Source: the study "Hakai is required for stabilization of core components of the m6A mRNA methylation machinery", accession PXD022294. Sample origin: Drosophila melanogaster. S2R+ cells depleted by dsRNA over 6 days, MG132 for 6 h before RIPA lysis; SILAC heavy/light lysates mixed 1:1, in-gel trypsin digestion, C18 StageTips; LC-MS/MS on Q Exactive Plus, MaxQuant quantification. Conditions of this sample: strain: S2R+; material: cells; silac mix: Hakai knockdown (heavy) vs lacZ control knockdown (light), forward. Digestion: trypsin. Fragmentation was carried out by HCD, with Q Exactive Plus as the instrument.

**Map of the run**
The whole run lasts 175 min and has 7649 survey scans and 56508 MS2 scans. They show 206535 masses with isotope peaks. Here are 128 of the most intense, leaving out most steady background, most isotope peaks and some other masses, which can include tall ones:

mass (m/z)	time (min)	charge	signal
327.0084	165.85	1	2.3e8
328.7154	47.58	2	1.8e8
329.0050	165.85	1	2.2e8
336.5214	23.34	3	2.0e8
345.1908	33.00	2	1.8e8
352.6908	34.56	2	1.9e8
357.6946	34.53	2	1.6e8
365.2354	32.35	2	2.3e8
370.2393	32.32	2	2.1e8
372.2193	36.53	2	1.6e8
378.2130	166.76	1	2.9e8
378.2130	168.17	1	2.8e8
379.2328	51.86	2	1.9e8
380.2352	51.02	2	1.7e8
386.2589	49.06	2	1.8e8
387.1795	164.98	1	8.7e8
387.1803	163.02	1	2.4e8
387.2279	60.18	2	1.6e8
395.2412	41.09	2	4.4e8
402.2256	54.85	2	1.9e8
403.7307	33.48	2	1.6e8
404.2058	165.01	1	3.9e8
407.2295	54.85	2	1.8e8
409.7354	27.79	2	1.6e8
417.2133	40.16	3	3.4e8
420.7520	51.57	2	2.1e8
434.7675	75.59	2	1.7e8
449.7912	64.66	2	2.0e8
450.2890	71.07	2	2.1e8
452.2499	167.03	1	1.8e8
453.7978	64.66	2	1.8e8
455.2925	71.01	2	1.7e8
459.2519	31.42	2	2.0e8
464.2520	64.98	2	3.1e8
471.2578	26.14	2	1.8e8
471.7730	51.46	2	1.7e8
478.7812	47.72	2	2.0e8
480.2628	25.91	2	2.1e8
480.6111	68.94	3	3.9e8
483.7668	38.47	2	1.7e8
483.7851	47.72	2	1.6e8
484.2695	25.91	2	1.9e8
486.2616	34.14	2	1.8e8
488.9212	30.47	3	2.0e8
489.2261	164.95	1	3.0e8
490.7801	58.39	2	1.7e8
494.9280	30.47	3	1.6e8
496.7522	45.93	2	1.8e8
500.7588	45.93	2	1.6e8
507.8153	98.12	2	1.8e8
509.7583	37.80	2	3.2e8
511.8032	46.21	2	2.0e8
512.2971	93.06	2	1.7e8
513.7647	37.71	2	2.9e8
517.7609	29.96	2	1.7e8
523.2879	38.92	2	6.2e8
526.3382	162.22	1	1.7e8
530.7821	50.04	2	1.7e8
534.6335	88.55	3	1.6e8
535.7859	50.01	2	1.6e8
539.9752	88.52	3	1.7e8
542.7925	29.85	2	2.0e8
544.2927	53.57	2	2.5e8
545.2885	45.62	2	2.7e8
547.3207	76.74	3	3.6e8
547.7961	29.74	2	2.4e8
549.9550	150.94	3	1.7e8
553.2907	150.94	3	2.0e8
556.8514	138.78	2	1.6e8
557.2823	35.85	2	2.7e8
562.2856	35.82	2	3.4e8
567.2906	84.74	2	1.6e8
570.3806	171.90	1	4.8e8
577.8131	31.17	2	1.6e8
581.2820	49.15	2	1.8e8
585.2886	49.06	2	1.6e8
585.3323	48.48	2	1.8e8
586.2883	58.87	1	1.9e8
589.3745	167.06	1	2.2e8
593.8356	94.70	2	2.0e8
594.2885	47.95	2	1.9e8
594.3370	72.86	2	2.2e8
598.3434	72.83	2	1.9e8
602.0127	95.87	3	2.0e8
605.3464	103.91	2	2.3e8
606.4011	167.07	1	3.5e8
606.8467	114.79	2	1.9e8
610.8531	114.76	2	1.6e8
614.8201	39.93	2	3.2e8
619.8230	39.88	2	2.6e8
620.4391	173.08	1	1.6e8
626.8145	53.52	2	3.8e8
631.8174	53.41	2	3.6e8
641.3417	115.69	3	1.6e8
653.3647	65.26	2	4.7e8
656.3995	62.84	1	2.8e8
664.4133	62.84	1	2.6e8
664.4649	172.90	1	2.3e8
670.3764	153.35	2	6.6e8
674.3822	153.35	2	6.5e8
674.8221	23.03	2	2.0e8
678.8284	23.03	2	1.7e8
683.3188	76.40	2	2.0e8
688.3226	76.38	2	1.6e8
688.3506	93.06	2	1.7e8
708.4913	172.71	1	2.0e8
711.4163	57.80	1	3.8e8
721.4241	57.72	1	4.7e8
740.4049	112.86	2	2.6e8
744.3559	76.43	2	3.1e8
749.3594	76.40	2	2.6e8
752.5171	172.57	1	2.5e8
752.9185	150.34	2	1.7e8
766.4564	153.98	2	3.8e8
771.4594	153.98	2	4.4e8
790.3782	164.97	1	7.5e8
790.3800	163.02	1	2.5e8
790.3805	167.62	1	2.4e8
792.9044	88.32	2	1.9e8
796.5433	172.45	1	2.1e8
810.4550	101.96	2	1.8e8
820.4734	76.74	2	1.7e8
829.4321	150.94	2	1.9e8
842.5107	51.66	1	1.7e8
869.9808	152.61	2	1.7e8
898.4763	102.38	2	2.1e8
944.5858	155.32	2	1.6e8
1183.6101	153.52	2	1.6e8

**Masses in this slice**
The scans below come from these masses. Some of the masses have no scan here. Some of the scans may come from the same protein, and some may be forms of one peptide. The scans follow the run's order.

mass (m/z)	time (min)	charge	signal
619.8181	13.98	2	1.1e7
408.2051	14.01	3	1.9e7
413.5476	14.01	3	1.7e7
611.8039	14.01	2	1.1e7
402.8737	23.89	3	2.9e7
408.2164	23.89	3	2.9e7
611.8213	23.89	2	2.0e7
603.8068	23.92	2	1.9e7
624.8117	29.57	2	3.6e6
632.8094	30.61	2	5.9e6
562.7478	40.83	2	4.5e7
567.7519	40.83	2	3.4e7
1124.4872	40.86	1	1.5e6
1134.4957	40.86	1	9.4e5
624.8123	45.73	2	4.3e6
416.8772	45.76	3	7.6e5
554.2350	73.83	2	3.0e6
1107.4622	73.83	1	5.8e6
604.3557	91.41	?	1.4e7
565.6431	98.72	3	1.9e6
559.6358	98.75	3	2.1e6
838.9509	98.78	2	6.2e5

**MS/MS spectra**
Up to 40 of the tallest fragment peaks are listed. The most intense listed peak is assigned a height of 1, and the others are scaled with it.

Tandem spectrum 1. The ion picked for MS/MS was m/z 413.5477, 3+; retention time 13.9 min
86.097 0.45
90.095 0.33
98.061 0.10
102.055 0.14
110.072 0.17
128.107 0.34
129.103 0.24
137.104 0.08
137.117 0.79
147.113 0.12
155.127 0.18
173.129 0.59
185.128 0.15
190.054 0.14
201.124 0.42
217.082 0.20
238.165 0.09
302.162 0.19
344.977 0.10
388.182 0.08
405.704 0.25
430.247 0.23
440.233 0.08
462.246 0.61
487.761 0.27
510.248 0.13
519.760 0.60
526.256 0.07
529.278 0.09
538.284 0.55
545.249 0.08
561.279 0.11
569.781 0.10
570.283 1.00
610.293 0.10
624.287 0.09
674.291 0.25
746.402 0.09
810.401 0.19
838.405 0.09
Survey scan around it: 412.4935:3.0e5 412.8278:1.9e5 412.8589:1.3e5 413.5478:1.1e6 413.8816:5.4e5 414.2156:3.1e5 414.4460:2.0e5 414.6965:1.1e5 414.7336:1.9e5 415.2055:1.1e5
Peptide: VTDLK[Label:13C(6)15N(2)]ENEM[Oxidation]K[Label:13C(6)15N(2)], confident
Fragment assignments:
86.097,imm. L/I
102.055,imm. E
137.117,y1-H2O
155.127,y1
173.129,a2
201.124,b2
217.082,internal TD
238.165,y2-CH4SO
302.162,y2
405.704,y6²⁺
430.247,y7-CH4SO²⁺
462.246,y7²⁺
487.761,y8-CH4SO²⁺
519.760,y8²⁺
538.284,y9-CH4SO²⁺
545.249,y4
561.279,y9-H2O²⁺
570.283,y9²⁺
610.293,y5-CH4SO
674.291,y5
746.402,y6-CH4SO
810.401,y6

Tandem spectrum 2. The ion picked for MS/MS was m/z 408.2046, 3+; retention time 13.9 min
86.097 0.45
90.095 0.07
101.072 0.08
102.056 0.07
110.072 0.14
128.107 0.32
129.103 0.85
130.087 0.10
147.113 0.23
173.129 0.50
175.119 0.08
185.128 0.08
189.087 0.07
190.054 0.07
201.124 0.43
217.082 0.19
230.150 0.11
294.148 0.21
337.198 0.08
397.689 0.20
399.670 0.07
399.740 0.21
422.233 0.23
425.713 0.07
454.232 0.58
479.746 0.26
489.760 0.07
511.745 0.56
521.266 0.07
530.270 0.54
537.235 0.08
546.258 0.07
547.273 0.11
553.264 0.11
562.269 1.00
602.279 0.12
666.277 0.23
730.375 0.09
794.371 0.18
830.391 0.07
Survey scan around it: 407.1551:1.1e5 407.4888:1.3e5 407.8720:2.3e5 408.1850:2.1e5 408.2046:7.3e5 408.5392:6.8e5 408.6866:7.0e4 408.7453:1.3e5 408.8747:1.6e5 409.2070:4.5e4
Relative to scan 1, the neutral mass is about 16.03 Da lighter. The peaks in common include that scan's b2. Moved by the same mass, divided by the ion's charge: scan 1's y6 to 794.371, y6²⁺ to 397.689, y7²⁺ to 454.232, y8²⁺ to 511.745, y9²⁺ to 562.269.
Peptide: VTDLKENEM[Oxidation]K, confident
Fragment assignments:
86.097,imm. L/I
102.056,imm. E
129.103,y1-H2O
130.087,y1-NH3
147.113,y1
173.129,a2
189.087,internal TD-CO
201.124,b2
217.082,internal TD
230.150,y2-CH4SO
294.148,y2
397.689,y6²⁺
422.233,y7-CH4SO²⁺
454.232,y7²⁺
479.746,y8-CH4SO²⁺
511.745,y8²⁺
530.270,y9-CH4SO²⁺
537.235,y4
553.264,y9-H2O²⁺
562.269,y9²⁺
602.279,y5-CH4SO
666.277,y5
730.375,y6-CH4SO
794.371,y6

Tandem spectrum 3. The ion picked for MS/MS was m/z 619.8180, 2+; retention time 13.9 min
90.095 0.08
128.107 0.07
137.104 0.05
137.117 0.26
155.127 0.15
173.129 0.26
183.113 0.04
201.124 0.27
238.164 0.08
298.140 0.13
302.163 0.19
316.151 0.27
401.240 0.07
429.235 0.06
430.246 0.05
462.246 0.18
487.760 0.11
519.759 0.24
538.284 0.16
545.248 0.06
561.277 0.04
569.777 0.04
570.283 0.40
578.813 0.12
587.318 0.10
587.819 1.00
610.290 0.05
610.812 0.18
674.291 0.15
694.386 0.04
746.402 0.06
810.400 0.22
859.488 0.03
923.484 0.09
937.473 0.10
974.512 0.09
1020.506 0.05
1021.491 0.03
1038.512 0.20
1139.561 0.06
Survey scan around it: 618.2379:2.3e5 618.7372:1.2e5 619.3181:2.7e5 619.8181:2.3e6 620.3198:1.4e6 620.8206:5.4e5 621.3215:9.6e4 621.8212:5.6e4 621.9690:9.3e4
Same neutral mass as scan 1, at another charge and at about the same time. The peaks in common include that scan's y1, y2, y4, y5, y6, y7²⁺, y8²⁺ and y9²⁺.
Peptide: VTDLK[Label:13C(6)15N(2)]ENEM[Oxidation]K[Label:13C(6)15N(2)], confident
Fragment assignments:
137.117,y1-H2O
155.127,y1
173.129,a2
183.113,b2-H2O
201.124,b2
238.164,y2-CH4SO
298.140,b3-H2O
302.163,y2
316.151,b3
401.240,a4
429.235,b4
430.246,y7-CH4SO²⁺
462.246,y7²⁺
487.760,y8-CH4SO²⁺
519.759,y8²⁺
538.284,y9-CH4SO²⁺
545.248,y4
561.277,y9-H2O²⁺
570.283,y9²⁺
587.819,p-CH4SO²⁺
610.290,y5-CH4SO
610.812,p-H2O²⁺
674.291,y5
694.386,b6
746.402,y6-CH4SO
810.400,y6
859.488,y7-CH4SO
923.484,y7
937.473,b8
974.512,y8-CH4SO
1020.506,y8-H2O
1021.491,y8-NH3
1038.512,y8
1139.561,y9

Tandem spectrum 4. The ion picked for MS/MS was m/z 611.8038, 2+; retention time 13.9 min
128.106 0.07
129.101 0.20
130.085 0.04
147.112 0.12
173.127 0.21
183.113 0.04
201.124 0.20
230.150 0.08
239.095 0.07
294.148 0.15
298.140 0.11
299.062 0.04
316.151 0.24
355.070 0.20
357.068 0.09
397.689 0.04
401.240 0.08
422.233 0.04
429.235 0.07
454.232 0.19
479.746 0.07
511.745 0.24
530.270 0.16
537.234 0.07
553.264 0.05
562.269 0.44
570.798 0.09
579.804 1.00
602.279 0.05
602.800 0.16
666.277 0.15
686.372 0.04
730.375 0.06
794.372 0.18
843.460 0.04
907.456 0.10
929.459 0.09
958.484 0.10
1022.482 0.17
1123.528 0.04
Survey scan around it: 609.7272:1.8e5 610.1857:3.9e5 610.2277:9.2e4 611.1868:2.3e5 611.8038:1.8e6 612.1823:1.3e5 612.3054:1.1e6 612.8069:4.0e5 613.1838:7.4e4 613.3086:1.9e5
The same neutral mass as scan 2, at another charge and at about the same time. Shared peaks include that scan's y2, y4, y5, y6, y6²⁺, y7²⁺, y8²⁺ and y9²⁺.
Peptide: VTDLKENEM[Oxidation]K, confident
Fragment assignments:
129.101,y1-H2O
130.085,y1-NH3
147.112,y1
173.127,a2
183.113,b2-H2O
201.124,b2
230.150,y2-CH4SO
294.148,y2
298.140,b3-H2O
316.151,b3
397.689,y6²⁺
401.240,a4
422.233,y7-CH4SO²⁺
429.235,b4
454.232,y7²⁺
479.746,y8-CH4SO²⁺
511.745,y8²⁺
530.270,y9-CH4SO²⁺
537.234,y4
553.264,y9-H2O²⁺
562.269,y9²⁺
579.804,p-CH4SO²⁺
602.279,y5-CH4SO
602.800,p-H2O²⁺
666.277,y5
686.372,b6
730.375,y6-CH4SO
794.372,y6
843.460,y7-CH4SO
907.456,y7
929.459,b8
958.484,y8-CH4SO
1022.482,y8
1123.528,y9

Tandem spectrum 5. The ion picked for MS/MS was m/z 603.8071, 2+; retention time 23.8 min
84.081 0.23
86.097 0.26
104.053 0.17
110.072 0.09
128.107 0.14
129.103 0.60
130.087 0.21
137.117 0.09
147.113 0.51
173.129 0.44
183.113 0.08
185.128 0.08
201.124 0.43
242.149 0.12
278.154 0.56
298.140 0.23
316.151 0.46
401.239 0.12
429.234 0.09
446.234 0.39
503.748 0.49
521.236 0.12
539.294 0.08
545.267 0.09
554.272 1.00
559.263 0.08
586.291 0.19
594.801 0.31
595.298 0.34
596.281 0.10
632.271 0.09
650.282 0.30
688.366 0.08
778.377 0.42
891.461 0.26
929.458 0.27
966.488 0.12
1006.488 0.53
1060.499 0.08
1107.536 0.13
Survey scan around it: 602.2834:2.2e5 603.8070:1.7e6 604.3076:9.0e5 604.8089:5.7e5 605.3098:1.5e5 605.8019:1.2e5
Compared with scan 2, this peptide measures about 15.99 Da lighter. The peaks in common include scan 2's b2 and y1. Moved by the same mass, divided by the ion's charge: that scan's y2 to 278.154, y4 to 521.236, y5 to 650.282, y6 to 778.377, y7²⁺ to 446.234.
Peptide: VTDLKENEMK, confident
Fragment assignments:
84.081,imm. K-NH3
86.097,imm. L/I
104.053,imm. M
129.103,y1-H2O
130.087,y1-NH3
147.113,y1
173.129,a2
183.113,b2-H2O
201.124,b2
278.154,y2
298.140,b3-H2O
316.151,b3
401.239,a4
429.234,b4
446.234,y7²⁺
503.748,y8²⁺
521.236,y4
545.267,y9-H2O²⁺
554.272,y9²⁺
594.801,p-H2O²⁺
595.298,p-NH3²⁺
632.271,y5-H2O
650.282,y5
778.377,y6
891.461,y7
929.458,b8
1006.488,y8
1060.499,b9
1107.536,y9

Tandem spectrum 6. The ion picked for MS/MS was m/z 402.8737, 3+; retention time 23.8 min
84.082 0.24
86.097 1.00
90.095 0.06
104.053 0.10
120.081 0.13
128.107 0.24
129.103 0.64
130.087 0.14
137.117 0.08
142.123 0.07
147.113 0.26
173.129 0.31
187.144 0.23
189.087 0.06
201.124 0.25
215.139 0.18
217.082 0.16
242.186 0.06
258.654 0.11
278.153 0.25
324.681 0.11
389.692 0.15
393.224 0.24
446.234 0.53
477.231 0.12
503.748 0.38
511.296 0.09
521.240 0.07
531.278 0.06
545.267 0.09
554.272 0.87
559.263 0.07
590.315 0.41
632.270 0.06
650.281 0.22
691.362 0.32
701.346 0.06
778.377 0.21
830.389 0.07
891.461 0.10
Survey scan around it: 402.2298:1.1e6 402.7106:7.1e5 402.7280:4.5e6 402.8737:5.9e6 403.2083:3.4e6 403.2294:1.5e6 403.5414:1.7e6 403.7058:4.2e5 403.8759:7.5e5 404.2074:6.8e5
Same neutral mass as scan 5, at another charge and at about the same time. The peaks in common include scan 5's y2, y4, y5, y6, y7, y7²⁺, y8²⁺ and y9²⁺.
Peptide: VTDLKENEMK, confident
Fragment assignments:
84.082,imm. K-NH3
86.097,imm. L/I
104.053,imm. M
129.103,y1-H2O
130.087,y1-NH3
147.113,y1
173.129,a2
189.087,internal TD-CO
201.124,b2
217.082,internal TD
242.186,internal LK
278.153,y2
389.692,y6²⁺
446.234,y7²⁺
503.748,y8²⁺
521.240,y4
545.267,y9-H2O²⁺
554.272,y9²⁺
632.270,y5-H2O
650.281,y5
778.377,y6
891.461,y7

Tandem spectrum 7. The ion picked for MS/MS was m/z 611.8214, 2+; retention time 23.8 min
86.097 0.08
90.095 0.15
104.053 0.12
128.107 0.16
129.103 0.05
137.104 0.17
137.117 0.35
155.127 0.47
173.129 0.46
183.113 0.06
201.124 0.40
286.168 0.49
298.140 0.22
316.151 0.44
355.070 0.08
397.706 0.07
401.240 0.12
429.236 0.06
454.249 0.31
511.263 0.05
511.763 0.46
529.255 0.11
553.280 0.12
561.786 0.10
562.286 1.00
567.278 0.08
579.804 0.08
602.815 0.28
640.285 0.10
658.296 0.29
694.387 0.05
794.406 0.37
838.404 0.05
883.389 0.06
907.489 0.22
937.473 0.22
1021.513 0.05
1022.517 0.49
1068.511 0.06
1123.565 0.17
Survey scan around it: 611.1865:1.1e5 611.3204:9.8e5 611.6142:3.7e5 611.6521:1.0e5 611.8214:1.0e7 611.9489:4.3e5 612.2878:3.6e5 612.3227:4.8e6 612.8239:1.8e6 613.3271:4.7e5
Against scan 1, the neutral mass is about 15.99 Da lighter. The peaks in common include that scan's b2 and y1. Shifted by that mass, divided by the ion's charge: that scan's y2 to 286.168, y4 to 529.255, y5 to 658.296, y6 to 794.406, y6²⁺ to 397.706.
Peptide: VTDLK[Label:13C(6)15N(2)]ENEMK[Label:13C(6)15N(2)], confident
Fragment assignments:
86.097,imm. L/I
104.053,imm. M
137.117,y1-H2O
155.127,y1
173.129,a2
183.113,b2-H2O
201.124,b2
286.168,y2
298.140,b3-H2O
316.151,b3
397.706,y6²⁺
401.240,a4
429.236,b4
454.249,y7²⁺
511.763,y8²⁺
529.255,y4
553.280,y9-H2O²⁺
562.286,y9²⁺
602.815,p-H2O²⁺
640.285,y5-H2O
658.296,y5
694.387,b6
794.406,y6
907.489,y7
937.473,b8
1022.517,y8
1068.511,b9
1123.565,y9

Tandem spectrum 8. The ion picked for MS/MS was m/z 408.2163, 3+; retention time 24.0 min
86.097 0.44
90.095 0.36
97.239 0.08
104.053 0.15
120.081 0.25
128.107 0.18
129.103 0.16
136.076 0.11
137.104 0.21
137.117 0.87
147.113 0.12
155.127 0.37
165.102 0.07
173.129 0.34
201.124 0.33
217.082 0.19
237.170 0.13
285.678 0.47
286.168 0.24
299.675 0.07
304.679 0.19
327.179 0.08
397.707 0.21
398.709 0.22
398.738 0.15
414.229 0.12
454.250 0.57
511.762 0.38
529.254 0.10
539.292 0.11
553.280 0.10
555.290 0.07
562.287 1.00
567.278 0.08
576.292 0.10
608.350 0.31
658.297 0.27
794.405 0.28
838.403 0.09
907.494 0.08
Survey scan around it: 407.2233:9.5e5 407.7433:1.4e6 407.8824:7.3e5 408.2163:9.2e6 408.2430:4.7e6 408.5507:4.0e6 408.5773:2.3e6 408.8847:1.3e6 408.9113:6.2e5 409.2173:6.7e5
The same neutral mass as scan 7, in a different charge state and at about the same time. The peaks in common include that scan's y4, y5, y6, y6²⁺, y7, y7²⁺, y8²⁺ and y9²⁺.
Peptide: VTDLK[Label:13C(6)15N(2)]ENEMK[Label:13C(6)15N(2)], confident
Fragment assignments:
86.097,imm. L/I
104.053,imm. M
137.117,y1-H2O
155.127,y1
173.129,a2
201.124,b2
217.082,internal TD
286.168,y2
397.707,y6²⁺
454.250,y7²⁺
511.762,y8²⁺
529.254,y4
553.280,y9-H2O²⁺
562.287,y9²⁺
658.297,y5
794.405,y6
907.494,y7

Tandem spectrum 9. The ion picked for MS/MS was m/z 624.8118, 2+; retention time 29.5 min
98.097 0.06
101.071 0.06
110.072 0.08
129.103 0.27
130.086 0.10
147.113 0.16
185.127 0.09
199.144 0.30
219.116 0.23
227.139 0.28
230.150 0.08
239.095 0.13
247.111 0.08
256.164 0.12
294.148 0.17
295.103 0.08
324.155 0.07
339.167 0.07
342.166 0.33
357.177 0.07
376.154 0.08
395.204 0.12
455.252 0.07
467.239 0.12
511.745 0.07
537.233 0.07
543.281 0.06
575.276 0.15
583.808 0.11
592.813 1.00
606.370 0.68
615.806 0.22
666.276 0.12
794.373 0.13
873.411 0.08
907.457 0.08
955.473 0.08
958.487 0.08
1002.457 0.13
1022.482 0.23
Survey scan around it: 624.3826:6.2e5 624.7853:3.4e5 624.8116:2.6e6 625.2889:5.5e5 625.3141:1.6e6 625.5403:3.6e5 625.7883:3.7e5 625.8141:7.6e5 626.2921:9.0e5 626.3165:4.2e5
Peptide: [Delta:H(2)C(2)]-VTDLKENEM[Oxidation]K, possible
Fragment assignments:
98.097,a1
129.103,y1-H2O
130.086,y1-NH3
147.113,y1
199.144,a2
227.139,b2
230.150,y2-CH4SO
294.148,y2
324.155,b3-H2O
342.166,b3
455.252,b4
511.745,y8²⁺
537.233,y4
592.813,p-CH4SO²⁺
615.806,p-H2O²⁺
666.276,y5
794.373,y6
907.457,y7
955.473,b8
958.487,y8-CH4SO
1022.482,y8

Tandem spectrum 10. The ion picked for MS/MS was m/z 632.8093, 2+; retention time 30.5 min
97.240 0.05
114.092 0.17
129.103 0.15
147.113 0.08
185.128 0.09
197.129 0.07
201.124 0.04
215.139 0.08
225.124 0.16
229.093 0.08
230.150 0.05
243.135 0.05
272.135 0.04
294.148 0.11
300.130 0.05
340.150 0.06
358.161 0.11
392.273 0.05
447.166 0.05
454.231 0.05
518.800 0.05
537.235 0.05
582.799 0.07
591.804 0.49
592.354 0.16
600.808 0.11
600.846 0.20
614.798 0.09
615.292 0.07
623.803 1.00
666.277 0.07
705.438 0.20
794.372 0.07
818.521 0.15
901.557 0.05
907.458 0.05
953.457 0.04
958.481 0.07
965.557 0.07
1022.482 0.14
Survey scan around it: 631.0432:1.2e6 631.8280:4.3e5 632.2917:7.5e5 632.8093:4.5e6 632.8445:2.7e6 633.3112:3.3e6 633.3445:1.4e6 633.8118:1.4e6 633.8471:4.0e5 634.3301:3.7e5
Compared with scan 4, this peptide measures about 42.01 Da heavier. Recurring here: that scan's y1, y2, y4, y5, y6, y7, y7²⁺ and y8. Shifted by that mass: scan 4's b2 to 243.135, b3 to 358.161.
Peptide: [Acetyl]-VTDLKENEM[Oxidation]K, probable
Fragment assignments:
114.092,a1
129.103,y1-H2O
147.113,y1
215.139,a2
225.124,b2-H2O
230.150,y2-CH4SO
243.135,b2
294.148,y2
340.150,b3-H2O
358.161,b3
454.231,y7²⁺
537.235,y4
600.808,p-CH4SO²⁺
623.803,p-H2O²⁺
666.277,y5
794.372,y6
907.458,y7
953.457,b8-H2O
958.481,y8-CH4SO
1022.482,y8

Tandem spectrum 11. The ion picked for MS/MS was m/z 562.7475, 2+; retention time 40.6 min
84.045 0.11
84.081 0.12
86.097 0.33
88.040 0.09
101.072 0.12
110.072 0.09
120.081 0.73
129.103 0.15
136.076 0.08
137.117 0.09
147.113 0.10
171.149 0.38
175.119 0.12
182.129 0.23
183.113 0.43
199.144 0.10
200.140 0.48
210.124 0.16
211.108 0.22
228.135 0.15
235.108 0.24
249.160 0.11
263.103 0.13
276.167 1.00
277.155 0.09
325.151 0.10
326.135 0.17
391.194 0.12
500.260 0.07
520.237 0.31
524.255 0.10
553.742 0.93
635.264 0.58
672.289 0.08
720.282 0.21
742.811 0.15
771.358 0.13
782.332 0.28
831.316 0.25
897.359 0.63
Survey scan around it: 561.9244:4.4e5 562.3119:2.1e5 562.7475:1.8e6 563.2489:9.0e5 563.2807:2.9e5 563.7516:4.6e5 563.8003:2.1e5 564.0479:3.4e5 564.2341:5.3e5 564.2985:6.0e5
Peptide: QVDFDEDTR, confident
Fragment assignments:
84.045,imm. E-H2O
88.040,imm. D
101.072,a1
120.081,imm. F
175.119,y1
200.140,a2
210.124,b2-H2O
211.108,b2-NH3
228.135,b2
235.108,internal DF-CO
263.103,internal DF
276.167,y2
325.151,b3-H2O
326.135,b3-NH3
391.194,y3
520.237,y4
553.742,p-H2O²⁺
635.264,y5
782.332,y6
831.316,b7-H2O
897.359,y7

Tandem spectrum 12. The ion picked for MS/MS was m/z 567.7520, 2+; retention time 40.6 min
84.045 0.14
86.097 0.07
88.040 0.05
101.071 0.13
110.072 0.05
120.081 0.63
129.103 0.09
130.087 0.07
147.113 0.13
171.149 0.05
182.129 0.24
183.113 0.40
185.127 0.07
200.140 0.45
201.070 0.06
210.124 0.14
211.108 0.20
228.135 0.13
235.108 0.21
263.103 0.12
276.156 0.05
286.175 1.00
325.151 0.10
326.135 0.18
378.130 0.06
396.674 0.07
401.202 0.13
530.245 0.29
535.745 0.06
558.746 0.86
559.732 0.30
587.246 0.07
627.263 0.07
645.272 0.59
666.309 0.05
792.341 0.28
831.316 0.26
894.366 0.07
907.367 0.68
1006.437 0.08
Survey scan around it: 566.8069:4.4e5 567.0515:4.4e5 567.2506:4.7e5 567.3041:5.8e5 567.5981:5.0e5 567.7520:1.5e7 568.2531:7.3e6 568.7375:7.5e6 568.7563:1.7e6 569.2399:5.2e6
Against scan 11, this peptide measures about 10.01 Da heavier. Shared peaks include scan 11's b2. Moved by the same mass: scan 11's y1 to 185.127, y2 to 286.175, y3 to 401.202, y4 to 530.245, y5 to 645.272.
Peptide: QVDFDEDTR[Label:13C(6)15N(4)], confident
Fragment assignments:
84.045,imm. E-H2O
88.040,imm. D
101.071,a1
120.081,imm. F
185.127,y1
200.140,a2
210.124,b2-H2O
211.108,b2-NH3
228.135,b2
235.108,internal DF-CO
263.103,internal DF
286.175,y2
325.151,b3-H2O
326.135,b3-NH3
378.130,internal DFD
396.674,y6²⁺
401.202,y3
530.245,y4
558.746,p-H2O²⁺
587.246,b5-H2O
627.263,y5-H2O
645.272,y5
792.341,y6
831.316,b7-H2O
907.367,y7
1006.437,y8

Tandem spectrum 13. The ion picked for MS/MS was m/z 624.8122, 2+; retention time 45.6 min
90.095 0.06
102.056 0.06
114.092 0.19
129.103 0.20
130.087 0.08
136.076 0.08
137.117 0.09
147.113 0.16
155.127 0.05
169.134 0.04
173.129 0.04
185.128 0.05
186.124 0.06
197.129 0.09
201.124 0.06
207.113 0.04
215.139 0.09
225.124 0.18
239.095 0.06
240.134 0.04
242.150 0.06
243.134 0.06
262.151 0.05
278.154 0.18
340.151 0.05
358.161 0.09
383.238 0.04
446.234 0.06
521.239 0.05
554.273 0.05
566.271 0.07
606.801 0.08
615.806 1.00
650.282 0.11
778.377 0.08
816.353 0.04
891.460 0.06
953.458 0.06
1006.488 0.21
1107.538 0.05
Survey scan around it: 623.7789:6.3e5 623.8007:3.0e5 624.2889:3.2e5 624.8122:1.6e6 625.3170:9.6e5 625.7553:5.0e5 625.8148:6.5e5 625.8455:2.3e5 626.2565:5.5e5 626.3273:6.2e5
Compared with scan 10, the neutral mass is about 15.99 Da lighter. The peaks in common include scan 10's b2, b3 and y1. Shifted by that mass: that scan's y2 to 278.154, y4 to 521.239, y5 to 650.282, y6 to 778.377, y7 to 891.460.
Peptide: [Acetyl]-VTDLKENEMK, probable
Fragment assignments:
102.056,imm. E
114.092,a1
129.103,y1-H2O
130.087,y1-NH3
147.113,y1
215.139,a2
225.124,b2-H2O
243.134,b2
278.154,y2
340.151,b3-H2O
358.161,b3
446.234,y7²⁺
521.239,y4
554.273,y9²⁺
615.806,p-H2O²⁺
650.282,y5
778.377,y6
891.460,y7
953.458,b8-H2O
1006.488,y8
1107.538,y9

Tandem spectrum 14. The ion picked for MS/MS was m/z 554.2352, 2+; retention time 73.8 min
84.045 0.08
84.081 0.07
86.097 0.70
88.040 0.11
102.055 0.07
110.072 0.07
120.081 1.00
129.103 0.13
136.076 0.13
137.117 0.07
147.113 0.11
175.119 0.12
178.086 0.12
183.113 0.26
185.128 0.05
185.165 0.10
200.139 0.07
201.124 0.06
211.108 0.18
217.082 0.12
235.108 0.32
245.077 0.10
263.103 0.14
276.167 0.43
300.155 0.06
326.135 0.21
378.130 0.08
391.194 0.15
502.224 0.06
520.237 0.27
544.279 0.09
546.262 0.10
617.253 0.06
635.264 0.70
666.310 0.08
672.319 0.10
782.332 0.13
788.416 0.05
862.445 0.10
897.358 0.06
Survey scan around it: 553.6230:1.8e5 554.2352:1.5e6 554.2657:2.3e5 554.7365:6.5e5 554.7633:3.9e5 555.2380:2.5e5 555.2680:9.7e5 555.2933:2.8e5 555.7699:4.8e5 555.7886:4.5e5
Compared with scan 11, this peptide measures about 17.02 Da lighter. Shared peaks include that scan's y1, y2, y3, y4, y5, y6 and y7. Moved by the same mass: that scan's b2 to 211.108.
Peptide: [Gln->pyro-Glu]-QVDFDEDTR, confident
Fragment assignments:
84.045,a1
88.040,imm. D
102.055,imm. E
120.081,imm. F
175.119,y1
183.113,a2
211.108,b2
217.082,internal DT
235.108,internal DF-CO
245.077,internal DE
263.103,internal DF
276.167,y2
326.135,b3
378.130,internal DFD
391.194,y3
502.224,y4-H2O
520.237,y4
617.253,y5-H2O
635.264,y5
782.332,y6
897.358,y7

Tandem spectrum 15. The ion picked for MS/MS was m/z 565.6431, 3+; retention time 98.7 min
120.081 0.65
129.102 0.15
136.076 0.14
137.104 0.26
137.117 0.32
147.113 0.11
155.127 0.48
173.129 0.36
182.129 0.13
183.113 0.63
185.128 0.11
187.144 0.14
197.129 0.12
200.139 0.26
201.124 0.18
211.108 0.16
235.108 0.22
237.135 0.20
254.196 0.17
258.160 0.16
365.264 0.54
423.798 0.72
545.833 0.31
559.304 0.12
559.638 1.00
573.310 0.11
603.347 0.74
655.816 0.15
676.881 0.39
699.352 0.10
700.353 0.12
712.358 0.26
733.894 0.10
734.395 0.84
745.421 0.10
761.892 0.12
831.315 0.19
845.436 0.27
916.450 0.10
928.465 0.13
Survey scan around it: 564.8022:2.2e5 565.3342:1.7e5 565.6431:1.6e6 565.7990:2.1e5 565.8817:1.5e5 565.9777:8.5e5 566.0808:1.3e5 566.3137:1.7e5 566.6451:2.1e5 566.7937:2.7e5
Peptide: QVDFDEDTR[Label:13C(6)15N(4)]VLLVK[Label:13C(6)15N(2)], confident
Fragment assignments:
120.081,imm. F
137.117,y1-H2O
155.127,y1
200.139,a2
211.108,b2-NH3
254.196,y2
423.798,y7²⁺
545.833,y9²⁺
559.638,p-H2O³⁺
603.347,y10²⁺
655.816,b11-H2O²⁺
676.881,y11²⁺
712.358,b12-H2O²⁺
734.395,y12²⁺
761.892,b13-H2O²⁺
831.315,b7-H2O

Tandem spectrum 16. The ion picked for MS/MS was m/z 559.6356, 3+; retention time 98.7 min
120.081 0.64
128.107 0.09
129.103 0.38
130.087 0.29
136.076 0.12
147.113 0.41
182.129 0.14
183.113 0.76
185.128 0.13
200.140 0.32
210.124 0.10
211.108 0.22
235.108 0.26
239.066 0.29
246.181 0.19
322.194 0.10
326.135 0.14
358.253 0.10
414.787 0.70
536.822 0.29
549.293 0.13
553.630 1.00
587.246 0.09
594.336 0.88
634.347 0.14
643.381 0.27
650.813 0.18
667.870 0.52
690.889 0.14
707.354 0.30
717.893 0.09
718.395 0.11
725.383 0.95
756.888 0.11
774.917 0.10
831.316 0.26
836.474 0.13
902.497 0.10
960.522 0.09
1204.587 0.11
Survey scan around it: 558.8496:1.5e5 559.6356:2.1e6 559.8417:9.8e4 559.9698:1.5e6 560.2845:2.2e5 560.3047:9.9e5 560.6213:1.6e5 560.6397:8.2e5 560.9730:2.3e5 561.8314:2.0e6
Against scan 15, the neutral mass is about 18.02 Da lighter. Moved by the same mass, divided by the ion's charge: that scan's y7²⁺ to 414.787, y9²⁺ to 536.822, y10²⁺ to 594.336, y11²⁺ to 667.870, y12²⁺ to 725.383.
Peptide: QVDFDEDTRVLLVK, confident
Fragment assignments:
120.081,imm. F
129.103,y1-H2O
130.087,y1-NH3
147.113,y1
200.140,a2
210.124,b2-H2O
211.108,b2-NH3
246.181,y2
326.135,b3-NH3
414.787,y7²⁺
536.822,y9²⁺
553.630,p-H2O³⁺
587.246,b5-H2O
594.336,y10²⁺
650.813,b11-H2O²⁺
667.870,y11²⁺
707.354,b12-H2O²⁺
725.383,y12²⁺
756.888,b13-H2O²⁺
774.917,y13²⁺
831.316,b7-H2O

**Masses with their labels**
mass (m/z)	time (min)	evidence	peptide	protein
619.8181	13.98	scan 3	VTDLK[Label:13C(6)15N(2)]ENEM[Oxidation]K[Label:13C(6)15N(2)]	EG:22E5.5
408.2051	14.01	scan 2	VTDLKENEM[Oxidation]K	EG:22E5.5
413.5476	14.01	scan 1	VTDLK[Label:13C(6)15N(2)]ENEM[Oxidation]K[Label:13C(6)15N(2)]	EG:22E5.5
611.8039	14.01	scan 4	VTDLKENEM[Oxidation]K	EG:22E5.5
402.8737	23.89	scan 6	VTDLKENEMK	EG:22E5.5
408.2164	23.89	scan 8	VTDLK[Label:13C(6)15N(2)]ENEMK[Label:13C(6)15N(2)]	EG:22E5.5
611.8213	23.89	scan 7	VTDLK[Label:13C(6)15N(2)]ENEMK[Label:13C(6)15N(2)]	EG:22E5.5
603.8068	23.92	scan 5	VTDLKENEMK	EG:22E5.5
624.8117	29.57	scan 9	[Delta:H(2)C(2)]-VTDLKENEM[Oxidation]K (only a guess)	EG:22E5.5, if the peptide is right
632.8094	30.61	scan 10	[Acetyl]-VTDLKENEM[Oxidation]K	EG:22E5.5
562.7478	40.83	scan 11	QVDFDEDTR	EG:22E5.5
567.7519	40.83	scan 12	QVDFDEDTR[Label:13C(6)15N(4)]	EG:22E5.5
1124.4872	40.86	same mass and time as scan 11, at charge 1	QVDFDEDTR	EG:22E5.5
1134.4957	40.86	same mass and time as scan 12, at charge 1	QVDFDEDTR[Label:13C(6)15N(4)]	EG:22E5.5
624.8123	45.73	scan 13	[Acetyl]-VTDLKENEMK	EG:22E5.5
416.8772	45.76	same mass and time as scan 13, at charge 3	[Acetyl]-VTDLKENEMK	EG:22E5.5
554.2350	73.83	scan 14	[Gln->pyro-Glu]-QVDFDEDTR	EG:22E5.5
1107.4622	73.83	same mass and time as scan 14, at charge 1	[Gln->pyro-Glu]-QVDFDEDTR	EG:22E5.5
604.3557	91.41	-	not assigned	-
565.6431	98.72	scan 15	QVDFDEDTR[Label:13C(6)15N(4)]VLLVK[Label:13C(6)15N(2)]	EG:22E5.5
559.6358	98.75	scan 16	QVDFDEDTRVLLVK	EG:22E5.5
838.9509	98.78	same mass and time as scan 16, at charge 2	QVDFDEDTRVLLVK	EG:22E5.5

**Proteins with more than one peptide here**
- Scans 1, 2, 3, 4, 5, 6, 7, 8, 10, 11, 12, 13, 14, 15 and 16: 3 peptides of EG:22E5.5 protein (EG:22E5.5, Q7K7B5). These scans cover residues 135-158 of its 665 residues. Scan 9 may belong here too.